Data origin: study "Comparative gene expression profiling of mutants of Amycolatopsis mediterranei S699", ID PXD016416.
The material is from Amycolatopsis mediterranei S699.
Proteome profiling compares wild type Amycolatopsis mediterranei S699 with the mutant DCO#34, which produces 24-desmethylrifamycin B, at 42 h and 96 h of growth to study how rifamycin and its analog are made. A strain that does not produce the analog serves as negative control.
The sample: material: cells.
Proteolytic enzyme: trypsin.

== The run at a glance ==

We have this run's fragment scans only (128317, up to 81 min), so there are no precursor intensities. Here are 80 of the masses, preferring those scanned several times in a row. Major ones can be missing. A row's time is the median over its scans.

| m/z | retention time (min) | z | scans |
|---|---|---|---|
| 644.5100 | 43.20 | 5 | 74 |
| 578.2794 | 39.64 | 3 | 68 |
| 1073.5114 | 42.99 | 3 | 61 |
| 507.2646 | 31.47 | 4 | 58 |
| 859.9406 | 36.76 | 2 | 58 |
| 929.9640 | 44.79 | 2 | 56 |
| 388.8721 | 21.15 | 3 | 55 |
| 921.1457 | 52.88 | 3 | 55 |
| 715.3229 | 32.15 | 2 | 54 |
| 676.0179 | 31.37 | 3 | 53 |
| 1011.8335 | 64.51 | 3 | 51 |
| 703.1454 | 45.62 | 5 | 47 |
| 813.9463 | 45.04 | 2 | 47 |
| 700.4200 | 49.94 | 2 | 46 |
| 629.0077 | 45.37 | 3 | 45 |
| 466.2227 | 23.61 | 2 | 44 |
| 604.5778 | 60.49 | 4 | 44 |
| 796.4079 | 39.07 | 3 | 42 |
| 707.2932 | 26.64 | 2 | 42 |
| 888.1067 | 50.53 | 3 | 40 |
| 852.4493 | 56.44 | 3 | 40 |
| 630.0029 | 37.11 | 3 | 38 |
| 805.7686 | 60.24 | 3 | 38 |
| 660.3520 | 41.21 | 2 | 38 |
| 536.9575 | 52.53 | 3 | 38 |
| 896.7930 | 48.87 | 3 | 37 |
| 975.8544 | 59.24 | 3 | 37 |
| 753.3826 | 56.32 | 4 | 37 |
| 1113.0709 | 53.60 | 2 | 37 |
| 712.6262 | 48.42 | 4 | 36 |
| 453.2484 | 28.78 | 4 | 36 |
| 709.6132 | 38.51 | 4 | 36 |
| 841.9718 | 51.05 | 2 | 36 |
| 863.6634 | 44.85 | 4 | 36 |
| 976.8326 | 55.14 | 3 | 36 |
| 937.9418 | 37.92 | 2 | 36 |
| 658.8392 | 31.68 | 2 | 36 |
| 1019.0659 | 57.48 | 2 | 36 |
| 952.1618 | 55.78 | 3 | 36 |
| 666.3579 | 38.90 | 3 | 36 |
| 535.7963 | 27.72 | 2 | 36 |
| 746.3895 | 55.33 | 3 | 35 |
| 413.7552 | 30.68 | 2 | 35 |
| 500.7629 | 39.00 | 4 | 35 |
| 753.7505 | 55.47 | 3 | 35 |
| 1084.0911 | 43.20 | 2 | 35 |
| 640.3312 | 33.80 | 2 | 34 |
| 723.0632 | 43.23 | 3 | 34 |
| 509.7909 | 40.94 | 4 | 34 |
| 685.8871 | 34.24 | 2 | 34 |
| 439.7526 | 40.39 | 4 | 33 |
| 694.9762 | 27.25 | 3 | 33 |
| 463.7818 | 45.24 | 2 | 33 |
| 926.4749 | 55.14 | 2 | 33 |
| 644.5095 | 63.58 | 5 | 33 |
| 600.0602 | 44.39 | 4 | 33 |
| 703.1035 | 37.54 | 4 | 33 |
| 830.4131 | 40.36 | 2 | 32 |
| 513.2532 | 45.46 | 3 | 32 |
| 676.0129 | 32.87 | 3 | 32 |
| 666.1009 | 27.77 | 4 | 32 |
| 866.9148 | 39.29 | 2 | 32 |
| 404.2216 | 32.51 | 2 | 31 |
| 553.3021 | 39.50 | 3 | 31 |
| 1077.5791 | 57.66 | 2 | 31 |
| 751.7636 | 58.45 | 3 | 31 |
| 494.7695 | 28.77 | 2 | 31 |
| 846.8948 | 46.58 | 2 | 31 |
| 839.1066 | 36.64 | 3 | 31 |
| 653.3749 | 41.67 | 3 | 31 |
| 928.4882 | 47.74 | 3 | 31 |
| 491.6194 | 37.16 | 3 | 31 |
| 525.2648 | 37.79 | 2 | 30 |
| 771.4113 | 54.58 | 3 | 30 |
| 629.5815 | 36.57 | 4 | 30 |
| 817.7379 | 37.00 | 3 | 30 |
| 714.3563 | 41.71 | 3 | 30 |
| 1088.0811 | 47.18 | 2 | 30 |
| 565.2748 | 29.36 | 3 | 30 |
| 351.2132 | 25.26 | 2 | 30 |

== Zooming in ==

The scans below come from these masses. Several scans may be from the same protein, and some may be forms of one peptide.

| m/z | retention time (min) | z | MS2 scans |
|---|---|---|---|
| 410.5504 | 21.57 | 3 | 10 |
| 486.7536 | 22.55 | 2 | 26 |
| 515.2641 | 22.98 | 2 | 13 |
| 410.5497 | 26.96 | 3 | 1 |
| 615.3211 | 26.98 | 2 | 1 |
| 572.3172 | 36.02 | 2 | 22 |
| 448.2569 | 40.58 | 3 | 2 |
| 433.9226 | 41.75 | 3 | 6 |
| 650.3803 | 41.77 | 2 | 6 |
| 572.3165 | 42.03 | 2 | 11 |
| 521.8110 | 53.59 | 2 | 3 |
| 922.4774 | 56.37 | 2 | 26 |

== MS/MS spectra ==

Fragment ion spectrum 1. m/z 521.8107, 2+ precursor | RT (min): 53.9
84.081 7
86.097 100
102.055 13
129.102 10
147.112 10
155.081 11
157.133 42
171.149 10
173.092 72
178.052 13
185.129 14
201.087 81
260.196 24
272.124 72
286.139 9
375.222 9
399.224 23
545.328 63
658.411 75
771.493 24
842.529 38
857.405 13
Matched peaks: imm. K-NH3 = 84.08 | imm. L/I = 86.10 | imm. E = 102.06 | y1-H2O = 129.10 | y1 = 147.11 | internal AI-CO = 157.13 | a2 = 173.09 | internal AI = 185.13 | b2 = 201.09 | y2 = 260.20 | b3 = 272.12 | internal GLD = 286.14 | y3 = 375.22 | internal LGLD = 399.22 | y5 = 545.33 | y6 = 658.41 | y7 = 771.49 | y8 = 842.53
Possible peptides: {"AEAILGLDIK": "99%"}
Source protein: Succinate--CoA ligase [ADP-forming] subunit beta (sucC, A0A9R0NRH5)

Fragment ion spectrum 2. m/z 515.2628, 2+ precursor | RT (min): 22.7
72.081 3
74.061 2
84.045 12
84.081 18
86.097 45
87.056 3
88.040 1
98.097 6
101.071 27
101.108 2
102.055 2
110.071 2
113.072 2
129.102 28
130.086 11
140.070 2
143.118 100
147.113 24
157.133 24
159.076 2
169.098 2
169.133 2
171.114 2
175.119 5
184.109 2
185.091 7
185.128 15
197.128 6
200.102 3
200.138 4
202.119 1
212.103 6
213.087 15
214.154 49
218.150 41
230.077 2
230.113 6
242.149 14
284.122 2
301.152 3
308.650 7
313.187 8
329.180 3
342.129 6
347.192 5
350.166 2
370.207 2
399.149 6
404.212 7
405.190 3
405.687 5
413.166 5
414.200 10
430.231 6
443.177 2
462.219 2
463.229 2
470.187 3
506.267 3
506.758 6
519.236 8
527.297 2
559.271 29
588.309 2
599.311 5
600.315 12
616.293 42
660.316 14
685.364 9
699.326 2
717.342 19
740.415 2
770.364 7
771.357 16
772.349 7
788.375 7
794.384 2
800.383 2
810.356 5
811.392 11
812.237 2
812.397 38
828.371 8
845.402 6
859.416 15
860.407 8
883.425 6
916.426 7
Matched peaks: imm. T = 74.06 | imm. E-H2O = 84.05 | imm. K-NH3 = 84.08 | imm. L/I = 86.10 | imm. D = 88.04 | imm. Q = 101.07 | imm. K = 101.11 | imm. E = 102.06 | y1-H2O = 129.10 | y1-NH3 = 130.09 | a1 = 143.12 | y1 = 147.11 | b1 = 171.11 | internal PD-CO = 185.09 | internal AQ = 200.10 | y2-H2O = 200.14 | internal QT-CO = 202.12 | internal QT-H2O = 212.10 | internal PD = 213.09 | a2 = 214.15 | y2 = 218.15 | internal QT = 230.11 | b2 = 242.15 | internal AQT = 301.15 | y3-H2O = 329.18 | internal PDE = 342.13 | y3 = 347.19 | b3 = 370.21 | internal PDEA = 413.17 | internal TPDE = 443.18 | y4 = 462.22 | y5 = 559.27 | y6 = 660.32 | y7-H2O = 770.36 | y7-NH3 = 771.36 | y7 = 788.38 | y8 = 859.42
Possible peptides: {"[Carbamidomethyl]-LAQTPDEAK": "45%", "LAQTPD[Carbamidomethyl]EAK": "25%"}
Source protein: Succinate--CoA ligase [ADP-forming] subunit beta (sucC, A0A9R0NRH5), if the peptide is right

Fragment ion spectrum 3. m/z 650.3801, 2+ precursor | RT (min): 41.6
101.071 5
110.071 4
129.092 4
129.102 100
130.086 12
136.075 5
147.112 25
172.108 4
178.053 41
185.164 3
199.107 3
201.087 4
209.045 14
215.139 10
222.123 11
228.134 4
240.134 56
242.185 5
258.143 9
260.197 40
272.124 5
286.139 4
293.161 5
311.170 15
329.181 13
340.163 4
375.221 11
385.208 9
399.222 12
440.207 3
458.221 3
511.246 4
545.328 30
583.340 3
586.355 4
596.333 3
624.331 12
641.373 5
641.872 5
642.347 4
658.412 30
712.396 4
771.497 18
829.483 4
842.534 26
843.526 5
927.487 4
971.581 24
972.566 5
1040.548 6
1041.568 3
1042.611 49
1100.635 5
Against scan 1, the neutral mass is about 257.14 Da heavier. Shared peaks include that scan's y1, y2, y3, y5, y6, y7 and y8. Shifted by that mass: scan 1's b2 to 458.22 (b4 here).
Matched peaks: y1-H2O = 129.10 | y1-NH3 = 130.09 | y1 = 147.11 | internal AE = 201.09 | b2-H2O = 240.13 | y2-H2O = 242.19 | b2 = 258.14 | y2 = 260.20 | internal AEA = 272.12 | internal GLD = 286.14 | b3-H2O = 311.17 | b3 = 329.18 | y3 = 375.22 | internal AEAI = 385.21 | internal LGLD = 399.22 | b4 = 458.22 | b5-H2O = 511.25 | y5 = 545.33 | b6-H2O = 624.33 | parent-H2O 2+ = 641.37 | parent-NH3 2+ = 641.87 | b6 = 642.35 | y6 = 658.41 | y7 = 771.50 | y8 = 842.53 | y9 = 971.58 | b10 = 1040.55 | y10 = 1042.61
Possible peptides: {"EKAEAILGLDIK": "99%"}
Source protein: Succinate--CoA ligase [ADP-forming] subunit beta (sucC, A0A9R0NRH5)

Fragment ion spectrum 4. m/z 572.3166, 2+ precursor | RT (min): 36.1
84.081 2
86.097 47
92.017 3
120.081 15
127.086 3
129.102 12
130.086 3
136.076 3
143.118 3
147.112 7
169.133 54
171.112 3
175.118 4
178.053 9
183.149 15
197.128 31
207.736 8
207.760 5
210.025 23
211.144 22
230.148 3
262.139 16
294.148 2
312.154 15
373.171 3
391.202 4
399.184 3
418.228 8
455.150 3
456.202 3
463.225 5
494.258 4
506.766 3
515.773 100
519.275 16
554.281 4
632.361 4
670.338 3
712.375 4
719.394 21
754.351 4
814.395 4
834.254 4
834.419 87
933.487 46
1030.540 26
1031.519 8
Matched peaks: imm. K-NH3 = 84.08 | imm. L/I = 86.10 | y1-H2O = 129.10 | y1-NH3 = 130.09 | y1 = 147.11 | internal PV-CO = 169.13 | a2 = 183.15 | internal PV = 197.13 | b2 = 211.14 | y2 = 262.14 | internal PVD = 312.15 | internal TGVD = 373.17 | internal PVDS = 399.18 | y4 = 418.23 | b5-H2O = 494.26 | y10-H2O 2+ = 506.77 | y10 2+ = 515.77 | y5 = 519.28 | y6 = 632.36 | y7 = 719.39 | y8 = 834.42 | y9 = 933.49 | y10 = 1030.54
Possible peptides: {"IPVDSITGVDK": "99%"}
Source protein: Succinate--CoA ligase [ADP-forming] subunit beta (sucC, A0A9R0NRH5)

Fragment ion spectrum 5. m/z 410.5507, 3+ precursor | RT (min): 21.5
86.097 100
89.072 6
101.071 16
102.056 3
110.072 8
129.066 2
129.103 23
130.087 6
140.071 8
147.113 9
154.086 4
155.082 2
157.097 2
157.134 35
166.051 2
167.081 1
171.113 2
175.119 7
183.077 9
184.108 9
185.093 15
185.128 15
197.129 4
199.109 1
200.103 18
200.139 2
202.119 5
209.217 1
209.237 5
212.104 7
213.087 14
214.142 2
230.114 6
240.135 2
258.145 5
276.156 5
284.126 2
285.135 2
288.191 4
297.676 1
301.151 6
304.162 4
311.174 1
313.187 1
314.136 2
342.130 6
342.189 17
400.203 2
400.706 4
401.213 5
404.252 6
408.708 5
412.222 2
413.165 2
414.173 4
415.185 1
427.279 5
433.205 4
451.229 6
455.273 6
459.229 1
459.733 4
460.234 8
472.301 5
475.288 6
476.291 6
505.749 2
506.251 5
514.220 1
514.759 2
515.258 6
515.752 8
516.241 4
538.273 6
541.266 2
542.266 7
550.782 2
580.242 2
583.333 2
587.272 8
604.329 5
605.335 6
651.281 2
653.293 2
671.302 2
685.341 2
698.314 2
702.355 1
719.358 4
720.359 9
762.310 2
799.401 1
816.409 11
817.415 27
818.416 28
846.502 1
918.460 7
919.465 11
Matched peaks: imm. L/I = 86.10 | imm. Q = 101.07 | imm. E = 102.06 | y1-H2O = 129.10 | y1-NH3 = 130.09 | y1 = 147.11 | a2 = 157.13 | b2 = 185.13 | y2-H2O = 258.15 | y2 = 276.16 | internal AQT = 301.15 | b3 = 313.19 | internal TPD = 314.14 | internal PDE = 342.13 | y3 = 404.25 | y7 2+ = 408.71 | internal PDEA = 413.17 | y8 2+ = 459.23 | y4 = 475.29 | b10 2+ = 542.27 | y5 = 604.33 | y6 = 719.36 | y7 = 816.41
Possible peptides: {"LAQTPDEAKEK": "99%"}
Source protein: Succinate--CoA ligase [ADP-forming] subunit beta (sucC, A0A9R0NRH5)

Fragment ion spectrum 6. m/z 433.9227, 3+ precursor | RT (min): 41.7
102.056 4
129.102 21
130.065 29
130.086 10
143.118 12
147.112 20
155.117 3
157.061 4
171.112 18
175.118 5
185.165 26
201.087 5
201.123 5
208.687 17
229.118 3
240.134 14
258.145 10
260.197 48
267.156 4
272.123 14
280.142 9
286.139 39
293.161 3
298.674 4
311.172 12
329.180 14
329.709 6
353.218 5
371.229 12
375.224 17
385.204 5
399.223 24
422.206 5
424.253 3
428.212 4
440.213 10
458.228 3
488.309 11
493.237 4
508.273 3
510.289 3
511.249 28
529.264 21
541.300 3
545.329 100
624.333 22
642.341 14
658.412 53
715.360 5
Same neutral mass as scan 3, at another charge and at about the same time. Recurring here: scan 3's b3, b4, b6, y1, y2, y3, y5 and y6.
Matched peaks: a1 = 102.06 | y1-H2O = 129.10 | y1-NH3 = 130.09 | internal LG-CO = 143.12 | y1 = 147.11 | internal LG = 171.11 | internal AE = 201.09 | internal LD-CO = 201.12 | internal LD = 229.12 | b2-H2O = 240.13 | b2 = 258.15 | y2 = 260.20 | internal AEA = 272.12 | internal GLD = 286.14 | b3-H2O = 311.17 | b3 = 329.18 | y6 2+ = 329.71 | y3 = 375.22 | internal LGLD = 399.22 | b4-H2O = 440.21 | b4 = 458.23 | y4 = 488.31 | b5-H2O = 511.25 | b5 = 529.26 | y5 = 545.33 | b6-H2O = 624.33 | b6 = 642.34 | y6 = 658.41
Possible peptides: {"EKAEAILGLDIK": "99%"}
Source protein: Succinate--CoA ligase [ADP-forming] subunit beta (sucC, A0A9R0NRH5)

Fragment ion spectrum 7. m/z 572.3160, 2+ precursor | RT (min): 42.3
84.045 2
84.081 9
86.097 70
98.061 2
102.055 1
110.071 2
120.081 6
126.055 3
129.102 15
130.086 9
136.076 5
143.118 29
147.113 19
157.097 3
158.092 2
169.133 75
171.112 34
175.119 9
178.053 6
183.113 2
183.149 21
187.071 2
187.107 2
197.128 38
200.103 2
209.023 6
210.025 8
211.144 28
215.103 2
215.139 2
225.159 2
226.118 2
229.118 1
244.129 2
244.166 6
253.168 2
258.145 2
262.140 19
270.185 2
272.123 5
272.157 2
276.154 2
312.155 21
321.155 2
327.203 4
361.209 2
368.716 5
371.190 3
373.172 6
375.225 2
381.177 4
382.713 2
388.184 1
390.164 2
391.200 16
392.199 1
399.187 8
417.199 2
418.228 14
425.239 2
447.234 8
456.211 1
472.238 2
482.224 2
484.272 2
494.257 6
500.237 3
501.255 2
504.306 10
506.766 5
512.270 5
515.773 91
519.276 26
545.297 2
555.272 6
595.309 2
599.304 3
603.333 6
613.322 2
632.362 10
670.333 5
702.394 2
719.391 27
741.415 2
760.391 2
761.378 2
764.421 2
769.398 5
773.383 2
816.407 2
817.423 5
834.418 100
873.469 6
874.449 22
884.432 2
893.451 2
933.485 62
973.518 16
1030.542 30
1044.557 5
Same precursor as scan 4, but 6 min later. The peaks in common include scan 4's y4, y5, y6, y7, y8, y9, y10 and y10 2+.
Matched peaks: imm. K-NH3 = 84.08 | imm. L/I = 86.10 | y1-H2O = 129.10 | y1-NH3 = 130.09 | y1 = 147.11 | internal GV = 157.10 | internal PV-CO = 169.13 | a2 = 183.15 | internal VD-CO = 187.11 | internal PV = 197.13 | b2 = 211.14 | internal VD = 215.10 | internal IT = 215.14 | y2-H2O = 244.13 | internal TGV = 258.15 | y2 = 262.14 | internal GVD = 272.12 | internal PVD = 312.16 | y3 = 361.21 | internal TGVD = 373.17 | internal PVDS = 399.19 | internal DSIT = 417.20 | y4 = 418.23 | b4 = 425.24 | a5 = 484.27 | b5-H2O = 494.26 | y10-H2O 2+ = 506.77 | b5 = 512.27 | y10 2+ = 515.77 | y5 = 519.28 | internal PVDSIT = 613.32 | y6 = 632.36 | y7 = 719.39 | y8-H2O = 816.41 | y8 = 834.42 | y9 = 933.49 | y10 = 1030.54
Possible peptides: {"IPVDSITGVDK": "99%"}
Source protein: Succinate--CoA ligase [ADP-forming] subunit beta (sucC, A0A9R0NRH5)
Probable co-eluting peptide: VAVGDVVEVEK, 2+, precursor 572.32. Ions: b2 = 171.11 | y2 = 276.15 | b4 = 327.20 | y3 = 375.23 | y5 = 603.33 | y7 = 817.42 | y8 = 874.45 | y9 = 973.52 | y10 = 1044.56

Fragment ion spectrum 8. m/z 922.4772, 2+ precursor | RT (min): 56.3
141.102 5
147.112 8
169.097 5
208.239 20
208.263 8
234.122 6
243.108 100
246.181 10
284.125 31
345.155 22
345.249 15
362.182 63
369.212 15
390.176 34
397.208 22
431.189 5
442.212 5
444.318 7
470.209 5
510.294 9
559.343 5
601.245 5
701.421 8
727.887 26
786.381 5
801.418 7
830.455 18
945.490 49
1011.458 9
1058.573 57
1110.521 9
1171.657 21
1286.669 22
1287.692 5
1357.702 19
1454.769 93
Matched peaks: internal PA-CO = 141.10 | y1 = 147.11 | internal PA = 169.10 | b3 = 243.11 | y2 = 246.18 | internal PAD = 284.13 | y3 = 345.25 | a4 = 362.18 | b4 = 390.18 | internal PADI = 397.21 | internal FPAD = 431.19 | y4 = 444.32 | b5-NH3 = 470.21 | internal PADII = 510.29 | y5 = 559.34 | y7 = 701.42 | y14 2+ = 727.89 | b8 = 786.38 | y15 2+ = 801.42 | y8 = 830.46 | y9 = 945.49 | y10 = 1058.57 | y11 = 1171.66 | y12 = 1286.67 | y13 = 1357.70 | y14 = 1454.77
Possible peptides: {"AGNFPADIIDEAADVVVK": "99%"}
Source protein: Succinate--CoA ligase [ADP-forming] subunit beta (sucC, A0A9R0NRH5)

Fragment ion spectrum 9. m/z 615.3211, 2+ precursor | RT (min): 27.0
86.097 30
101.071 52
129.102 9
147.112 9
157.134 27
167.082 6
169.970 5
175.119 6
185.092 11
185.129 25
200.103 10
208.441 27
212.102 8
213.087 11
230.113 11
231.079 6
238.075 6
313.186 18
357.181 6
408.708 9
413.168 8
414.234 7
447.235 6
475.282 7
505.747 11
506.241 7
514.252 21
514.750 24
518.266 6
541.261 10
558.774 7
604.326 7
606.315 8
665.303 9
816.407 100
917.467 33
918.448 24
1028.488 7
Same neutral mass as scan 5, in a different charge state, but 5 min later. The peaks in common include scan 5's b2, b3, y1, y4, y5, y7 and y7 2+.
Matched peaks: imm. L/I = 86.10 | imm. Q = 101.07 | y1-H2O = 129.10 | y1 = 147.11 | a2 = 157.13 | internal PD-CO = 185.09 | b2 = 185.13 | internal AQ = 200.10 | internal QT-H2O = 212.10 | internal PD = 213.09 | internal QT = 230.11 | b3 = 313.19 | y7 2+ = 408.71 | internal PDEA = 413.17 | b4 = 414.23 | y4 = 475.28 | y9-H2O 2+ = 514.25 | y9-NH3 2+ = 514.75 | internal PDEAK = 541.26 | y10 2+ = 558.77 | y5 = 604.33 | parent-H2O 2+ = 606.32 | y7 = 816.41 | y8 = 917.47 | y9-NH3 = 1028.49
Possible peptides: {"LAQTPDEAKEK": "99%"}
Source protein: Succinate--CoA ligase [ADP-forming] subunit beta (sucC, A0A9R0NRH5)

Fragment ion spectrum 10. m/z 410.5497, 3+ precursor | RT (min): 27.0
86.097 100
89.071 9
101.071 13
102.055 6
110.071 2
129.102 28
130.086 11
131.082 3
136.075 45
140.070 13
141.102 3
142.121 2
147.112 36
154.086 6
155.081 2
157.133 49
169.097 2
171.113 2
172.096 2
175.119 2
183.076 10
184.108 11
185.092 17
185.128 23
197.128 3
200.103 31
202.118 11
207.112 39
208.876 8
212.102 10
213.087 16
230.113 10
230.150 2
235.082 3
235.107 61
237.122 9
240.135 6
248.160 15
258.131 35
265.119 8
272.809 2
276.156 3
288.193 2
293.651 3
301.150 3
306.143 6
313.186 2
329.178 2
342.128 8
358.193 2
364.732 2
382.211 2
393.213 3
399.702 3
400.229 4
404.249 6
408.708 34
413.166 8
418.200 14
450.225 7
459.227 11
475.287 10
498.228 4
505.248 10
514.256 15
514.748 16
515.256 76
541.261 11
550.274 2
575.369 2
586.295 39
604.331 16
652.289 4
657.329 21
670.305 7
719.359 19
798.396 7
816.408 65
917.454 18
Same neutral mass as scan 9, in a different charge state and at about the same time. Recurring here: that scan's b2, b3, y1, y4, y5, y7, y7 2+ and y8.
Matched peaks: imm. L/I = 86.10 | imm. Q = 101.07 | imm. E = 102.06 | y1-H2O = 129.10 | y1-NH3 = 130.09 | y1 = 147.11 | a2 = 157.13 | internal PD-CO = 185.09 | b2 = 185.13 | internal AQ = 200.10 | internal QT-CO = 202.12 | internal QT-H2O = 212.10 | internal PD = 213.09 | internal QT = 230.11 | y2 = 276.16 | internal AQT = 301.15 | b3 = 313.19 | internal EAK = 329.18 | internal PDE = 342.13 | y7-H2O 2+ = 399.70 | y3 = 404.25 | y7 2+ = 408.71 | internal PDEA = 413.17 | y8-H2O 2+ = 450.23 | y8 2+ = 459.23 | y4 = 475.29 | y9-H2O 2+ = 514.26 | y9-NH3 2+ = 514.75 | internal PDEAK = 541.26 | y5 = 604.33 | internal PDEAKE = 670.31 | y6 = 719.36 | y7-H2O = 798.40 | y7 = 816.41 | y8 = 917.45
Possible peptides: {"LAQTPDEAKEK": "99%"}
Source protein: Succinate--CoA ligase [ADP-forming] subunit beta (sucC, A0A9R0NRH5)

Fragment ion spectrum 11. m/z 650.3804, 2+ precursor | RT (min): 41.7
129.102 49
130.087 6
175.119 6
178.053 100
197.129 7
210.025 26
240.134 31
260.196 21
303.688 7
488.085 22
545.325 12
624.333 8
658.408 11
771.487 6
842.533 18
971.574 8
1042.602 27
Same neutral mass as scan 6, in a different charge state and at about the same time. Shared peaks include scan 6's y2, y5 and y6.
Matched peaks: y1-H2O = 129.10 | y1-NH3 = 130.09 | b2-H2O = 240.13 | y2 = 260.20 | y5 = 545.33 | b6-H2O = 624.33 | y6 = 658.41 | y7 = 771.49 | y8 = 842.53 | y9 = 971.57 | y10 = 1042.60
Possible peptides: {"EKAEAILGLDIK": "99%"}
Source protein: Succinate--CoA ligase [ADP-forming] subunit beta (sucC, A0A9R0NRH5)

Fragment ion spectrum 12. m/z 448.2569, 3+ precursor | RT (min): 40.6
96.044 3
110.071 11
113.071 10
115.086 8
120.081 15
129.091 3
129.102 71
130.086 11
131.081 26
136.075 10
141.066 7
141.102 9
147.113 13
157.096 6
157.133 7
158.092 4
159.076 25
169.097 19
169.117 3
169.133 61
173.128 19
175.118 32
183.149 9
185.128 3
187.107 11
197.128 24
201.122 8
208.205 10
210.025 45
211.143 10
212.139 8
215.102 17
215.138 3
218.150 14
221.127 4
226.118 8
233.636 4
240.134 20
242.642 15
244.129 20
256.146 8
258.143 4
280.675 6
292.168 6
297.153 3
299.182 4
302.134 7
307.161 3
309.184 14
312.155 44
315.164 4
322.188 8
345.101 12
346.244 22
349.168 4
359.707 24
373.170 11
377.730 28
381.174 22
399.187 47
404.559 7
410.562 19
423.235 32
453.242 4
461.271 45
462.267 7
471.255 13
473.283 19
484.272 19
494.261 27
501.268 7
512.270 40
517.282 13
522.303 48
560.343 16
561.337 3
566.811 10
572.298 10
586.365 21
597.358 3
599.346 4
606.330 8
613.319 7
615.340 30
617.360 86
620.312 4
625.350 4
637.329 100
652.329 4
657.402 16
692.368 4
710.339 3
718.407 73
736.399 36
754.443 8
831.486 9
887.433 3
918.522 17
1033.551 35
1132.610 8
Against scan 4, this peptide measures about 199.13 Da heavier. The peaks in common include that scan's b2 and y1. Moved by the same mass: scan 4's y2 to 461.27 (y4 here), y4 to 617.36 (y6 here), y5 to 718.41 (y7 here), y6 to 831.49 (y8 here), y7 to 918.52 (y9 here).
Matched peaks: y1-H2O = 129.10 | y1-NH3 = 130.09 | y1 = 147.11 | a2 = 183.15 | y2-NH3 = 201.12 | b2 = 211.14 | y2 = 218.15 | y5 2+ = 280.68 | internal VDS = 302.13 | y6 2+ = 309.18 | internal PVD = 312.16 | internal DKA = 315.16 | y3 = 346.24 | y7 2+ = 359.71 | internal PVDS = 399.19 | y12 3+ = 410.56 | y4 = 461.27 | a5 = 484.27 | b5-H2O = 494.26 | b5 = 512.27 | y10 2+ = 517.28 | y5 = 560.34 | y11 2+ = 566.81 | a6 = 597.36 | y6-H2O = 599.35 | y12-H2O 2+ = 606.33 | internal PVDSIT = 613.32 | y12 2+ = 615.34 | y6 = 617.36 | b6 = 625.35 | y7 = 718.41 | y8 = 831.49 | y9 = 918.52 | y10 = 1033.55 | y11 = 1132.61
Possible peptides: {"IPVDSITGVDKAK": "99%"}
Source protein: Succinate--CoA ligase [ADP-forming] subunit beta (sucC, A0A9R0NRH5)
Probable co-eluting peptide: GTVDVTFR, 2+, precursor 447.74. Ions: b2 = 159.08 | y1 = 175.12 | b3 = 258.14 | y2 = 322.19 | b4 = 373.17 | y3 = 423.24 | y4 = 522.30 | y5 = 637.33 | y6 = 736.40

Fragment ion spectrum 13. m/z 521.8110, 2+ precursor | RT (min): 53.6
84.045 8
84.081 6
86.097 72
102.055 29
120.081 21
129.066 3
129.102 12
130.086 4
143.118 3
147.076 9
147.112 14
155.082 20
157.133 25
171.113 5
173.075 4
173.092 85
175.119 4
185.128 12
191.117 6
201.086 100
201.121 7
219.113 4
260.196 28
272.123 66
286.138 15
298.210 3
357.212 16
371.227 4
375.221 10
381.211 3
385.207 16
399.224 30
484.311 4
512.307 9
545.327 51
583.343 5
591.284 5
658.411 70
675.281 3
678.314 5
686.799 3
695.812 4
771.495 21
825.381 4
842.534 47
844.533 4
The same precursor as scan 1 and at about the same time. The peaks in common include that scan's b3, y1, y2, y3, y5, y6, y7 and y8.
Matched peaks: imm. E-H2O = 84.05 | imm. K-NH3 = 84.08 | imm. L/I = 86.10 | imm. E = 102.06 | y1-H2O = 129.10 | y1-NH3 = 130.09 | internal LG-CO = 143.12 | y1 = 147.11 | internal AI-CO = 157.13 | internal LG = 171.11 | a2 = 173.09 | internal AI = 185.13 | b2 = 201.09 | y2 = 260.20 | b3 = 272.12 | internal GLD = 286.14 | internal AIL = 298.21 | y3-H2O = 357.21 | y3 = 375.22 | b4 = 385.21 | internal LGLD = 399.22 | y5 = 545.33 | y6 = 658.41 | y7 = 771.50 | y8 = 842.53
Possible peptides: {"AEAILGLDIK": "99%"}
Source protein: Succinate--CoA ligase [ADP-forming] subunit beta (sucC, A0A9R0NRH5)

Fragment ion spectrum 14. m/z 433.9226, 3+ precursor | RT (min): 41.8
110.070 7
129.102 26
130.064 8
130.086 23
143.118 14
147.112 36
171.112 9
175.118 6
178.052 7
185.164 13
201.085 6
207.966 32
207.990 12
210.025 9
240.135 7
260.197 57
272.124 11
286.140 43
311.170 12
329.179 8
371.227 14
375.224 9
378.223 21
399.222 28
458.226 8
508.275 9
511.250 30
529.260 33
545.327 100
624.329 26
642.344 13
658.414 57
The same neutral mass as scan 11, at another charge and at about the same time. Recurring here: scan 11's y2, y5 and y6.
Matched peaks: y1-H2O = 129.10 | y1-NH3 = 130.09 | internal LG-CO = 143.12 | y1 = 147.11 | internal LG = 171.11 | internal AE = 201.09 | b2-H2O = 240.14 | y2 = 260.20 | internal AEA = 272.12 | internal GLD = 286.14 | b3-H2O = 311.17 | b3 = 329.18 | y3 = 375.22 | b7 2+ = 378.22 | internal LGLD = 399.22 | b4 = 458.23 | b5-H2O = 511.25 | b5 = 529.26 | y5 = 545.33 | b6-H2O = 624.33 | b6 = 642.34 | y6 = 658.41
Possible peptides: {"EKAEAILGLDIK": "99%"}
Source protein: Succinate--CoA ligase [ADP-forming] subunit beta (sucC, A0A9R0NRH5)

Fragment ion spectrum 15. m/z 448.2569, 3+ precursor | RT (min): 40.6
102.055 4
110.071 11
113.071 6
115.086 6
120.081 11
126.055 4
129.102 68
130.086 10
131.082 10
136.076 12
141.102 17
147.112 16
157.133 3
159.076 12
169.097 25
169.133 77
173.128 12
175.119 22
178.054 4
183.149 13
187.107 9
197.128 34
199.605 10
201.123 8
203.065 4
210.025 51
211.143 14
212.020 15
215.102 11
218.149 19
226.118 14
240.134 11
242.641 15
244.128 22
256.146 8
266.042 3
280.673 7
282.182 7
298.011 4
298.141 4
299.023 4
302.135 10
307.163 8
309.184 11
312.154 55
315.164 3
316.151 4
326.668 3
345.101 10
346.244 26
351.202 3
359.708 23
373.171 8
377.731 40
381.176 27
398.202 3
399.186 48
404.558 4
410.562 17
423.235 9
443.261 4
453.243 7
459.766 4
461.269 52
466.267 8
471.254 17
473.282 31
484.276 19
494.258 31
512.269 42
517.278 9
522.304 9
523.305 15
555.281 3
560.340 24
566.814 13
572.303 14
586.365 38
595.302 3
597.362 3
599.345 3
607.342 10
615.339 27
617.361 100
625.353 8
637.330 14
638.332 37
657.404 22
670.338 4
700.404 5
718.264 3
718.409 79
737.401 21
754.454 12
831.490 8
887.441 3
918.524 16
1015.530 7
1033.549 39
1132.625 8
The same precursor as scan 12 and at about the same time. Recurring here: that scan's y8, y9, y10, y10 2+, y11, y11 2+, y12 2+ and y12 3+.
Matched peaks: y1-H2O = 129.10 | y1-NH3 = 130.09 | y1 = 147.11 | a2 = 183.15 | y2-NH3 = 201.12 | b2 = 211.14 | y2 = 218.15 | y5 2+ = 280.67 | internal DSI-H2O = 298.14 | internal VDS = 302.14 | y6 2+ = 309.18 | internal PVD = 312.15 | internal DKA = 315.16 | internal DSI = 316.15 | y3 = 346.24 | y7 2+ = 359.71 | internal PVDS = 399.19 | y12 3+ = 410.56 | y4-H2O = 443.26 | y9 2+ = 459.77 | y4 = 461.27 | a5 = 484.28 | b5-H2O = 494.26 | b5 = 512.27 | y10 2+ = 517.28 | y5 = 560.34 | y11 2+ = 566.81 | a6 = 597.36 | y6-H2O = 599.35 | b6-H2O = 607.34 | y12 2+ = 615.34 | y6 = 617.36 | b6 = 625.35 | y7-H2O = 700.40 | y7 = 718.41 | y8 = 831.49 | y9 = 918.52 | y10 = 1033.55 | y11 = 1132.63
Possible peptides: {"IPVDSITGVDKAK": "99%"}
Source protein: Succinate--CoA ligase [ADP-forming] subunit beta (sucC, A0A9R0NRH5)
Probable co-eluting peptide: GTVDVTFR, 2+, precursor 447.74. Ions: b2 = 159.08 | y1 = 175.12 | b4 = 373.17 | y3 = 423.24 | y4 = 522.30 | y5 = 637.33

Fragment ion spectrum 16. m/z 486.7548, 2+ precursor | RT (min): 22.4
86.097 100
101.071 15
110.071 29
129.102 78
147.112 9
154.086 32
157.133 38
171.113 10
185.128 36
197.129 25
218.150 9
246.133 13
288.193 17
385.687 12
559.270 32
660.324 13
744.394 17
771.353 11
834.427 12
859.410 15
Against scan 10, the neutral mass is about 257.13 Da lighter. Recurring here: scan 10's b2 and y1. Moved by the same mass: that scan's y4 to 218.15 (y2 here), y7 to 559.27 (y5 here), y8 to 660.32 (y6 here).
Matched peaks: imm. L/I = 86.10 | imm. Q = 101.07 | y1-H2O = 129.10 | y1 = 147.11 | a2 = 157.13 | b2 = 185.13 | y2 = 218.15 | y7-H2O 2+ = 385.69 | y5 = 559.27 | y6 = 660.32 | y7-NH3 = 771.35 | y8 = 859.41
Possible peptides: {"LAQTPDEAK": "99%"}
Source protein: Succinate--CoA ligase [ADP-forming] subunit beta (sucC, A0A9R0NRH5)

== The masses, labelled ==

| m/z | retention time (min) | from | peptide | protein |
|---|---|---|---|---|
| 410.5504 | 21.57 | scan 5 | LAQTPDEAKEK | sucC |
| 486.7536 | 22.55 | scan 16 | LAQTPDEAK | sucC |
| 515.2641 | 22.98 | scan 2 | [Carbamidomethyl]-LAQTPDEAK (only a guess) | sucC, if the peptide is right |
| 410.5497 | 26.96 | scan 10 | LAQTPDEAKEK | sucC |
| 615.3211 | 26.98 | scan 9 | LAQTPDEAKEK | sucC |
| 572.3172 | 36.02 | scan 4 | IPVDSITGVDK | sucC |
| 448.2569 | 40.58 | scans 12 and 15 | IPVDSITGVDKAK | sucC |
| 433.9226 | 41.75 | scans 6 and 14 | EKAEAILGLDIK | sucC |
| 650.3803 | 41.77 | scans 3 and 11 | EKAEAILGLDIK | sucC |
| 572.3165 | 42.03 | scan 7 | IPVDSITGVDK | sucC |
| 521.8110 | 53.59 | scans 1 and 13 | AEAILGLDIK | sucC |
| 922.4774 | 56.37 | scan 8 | AGNFPADIIDEAADVVVK | sucC |

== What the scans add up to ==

- Scans 1, 3, 4, 5, 6, 7, 8, 9, 10, 11, 12, 13, 14, 15 and 16: 7 peptides of Succinate--CoA ligase [ADP-forming] subunit beta (sucC, A0A9R0NRH5). These scans cover residues 61-81, 139-151 and 158-175 of its 389 residues. Scan 2 may belong here too.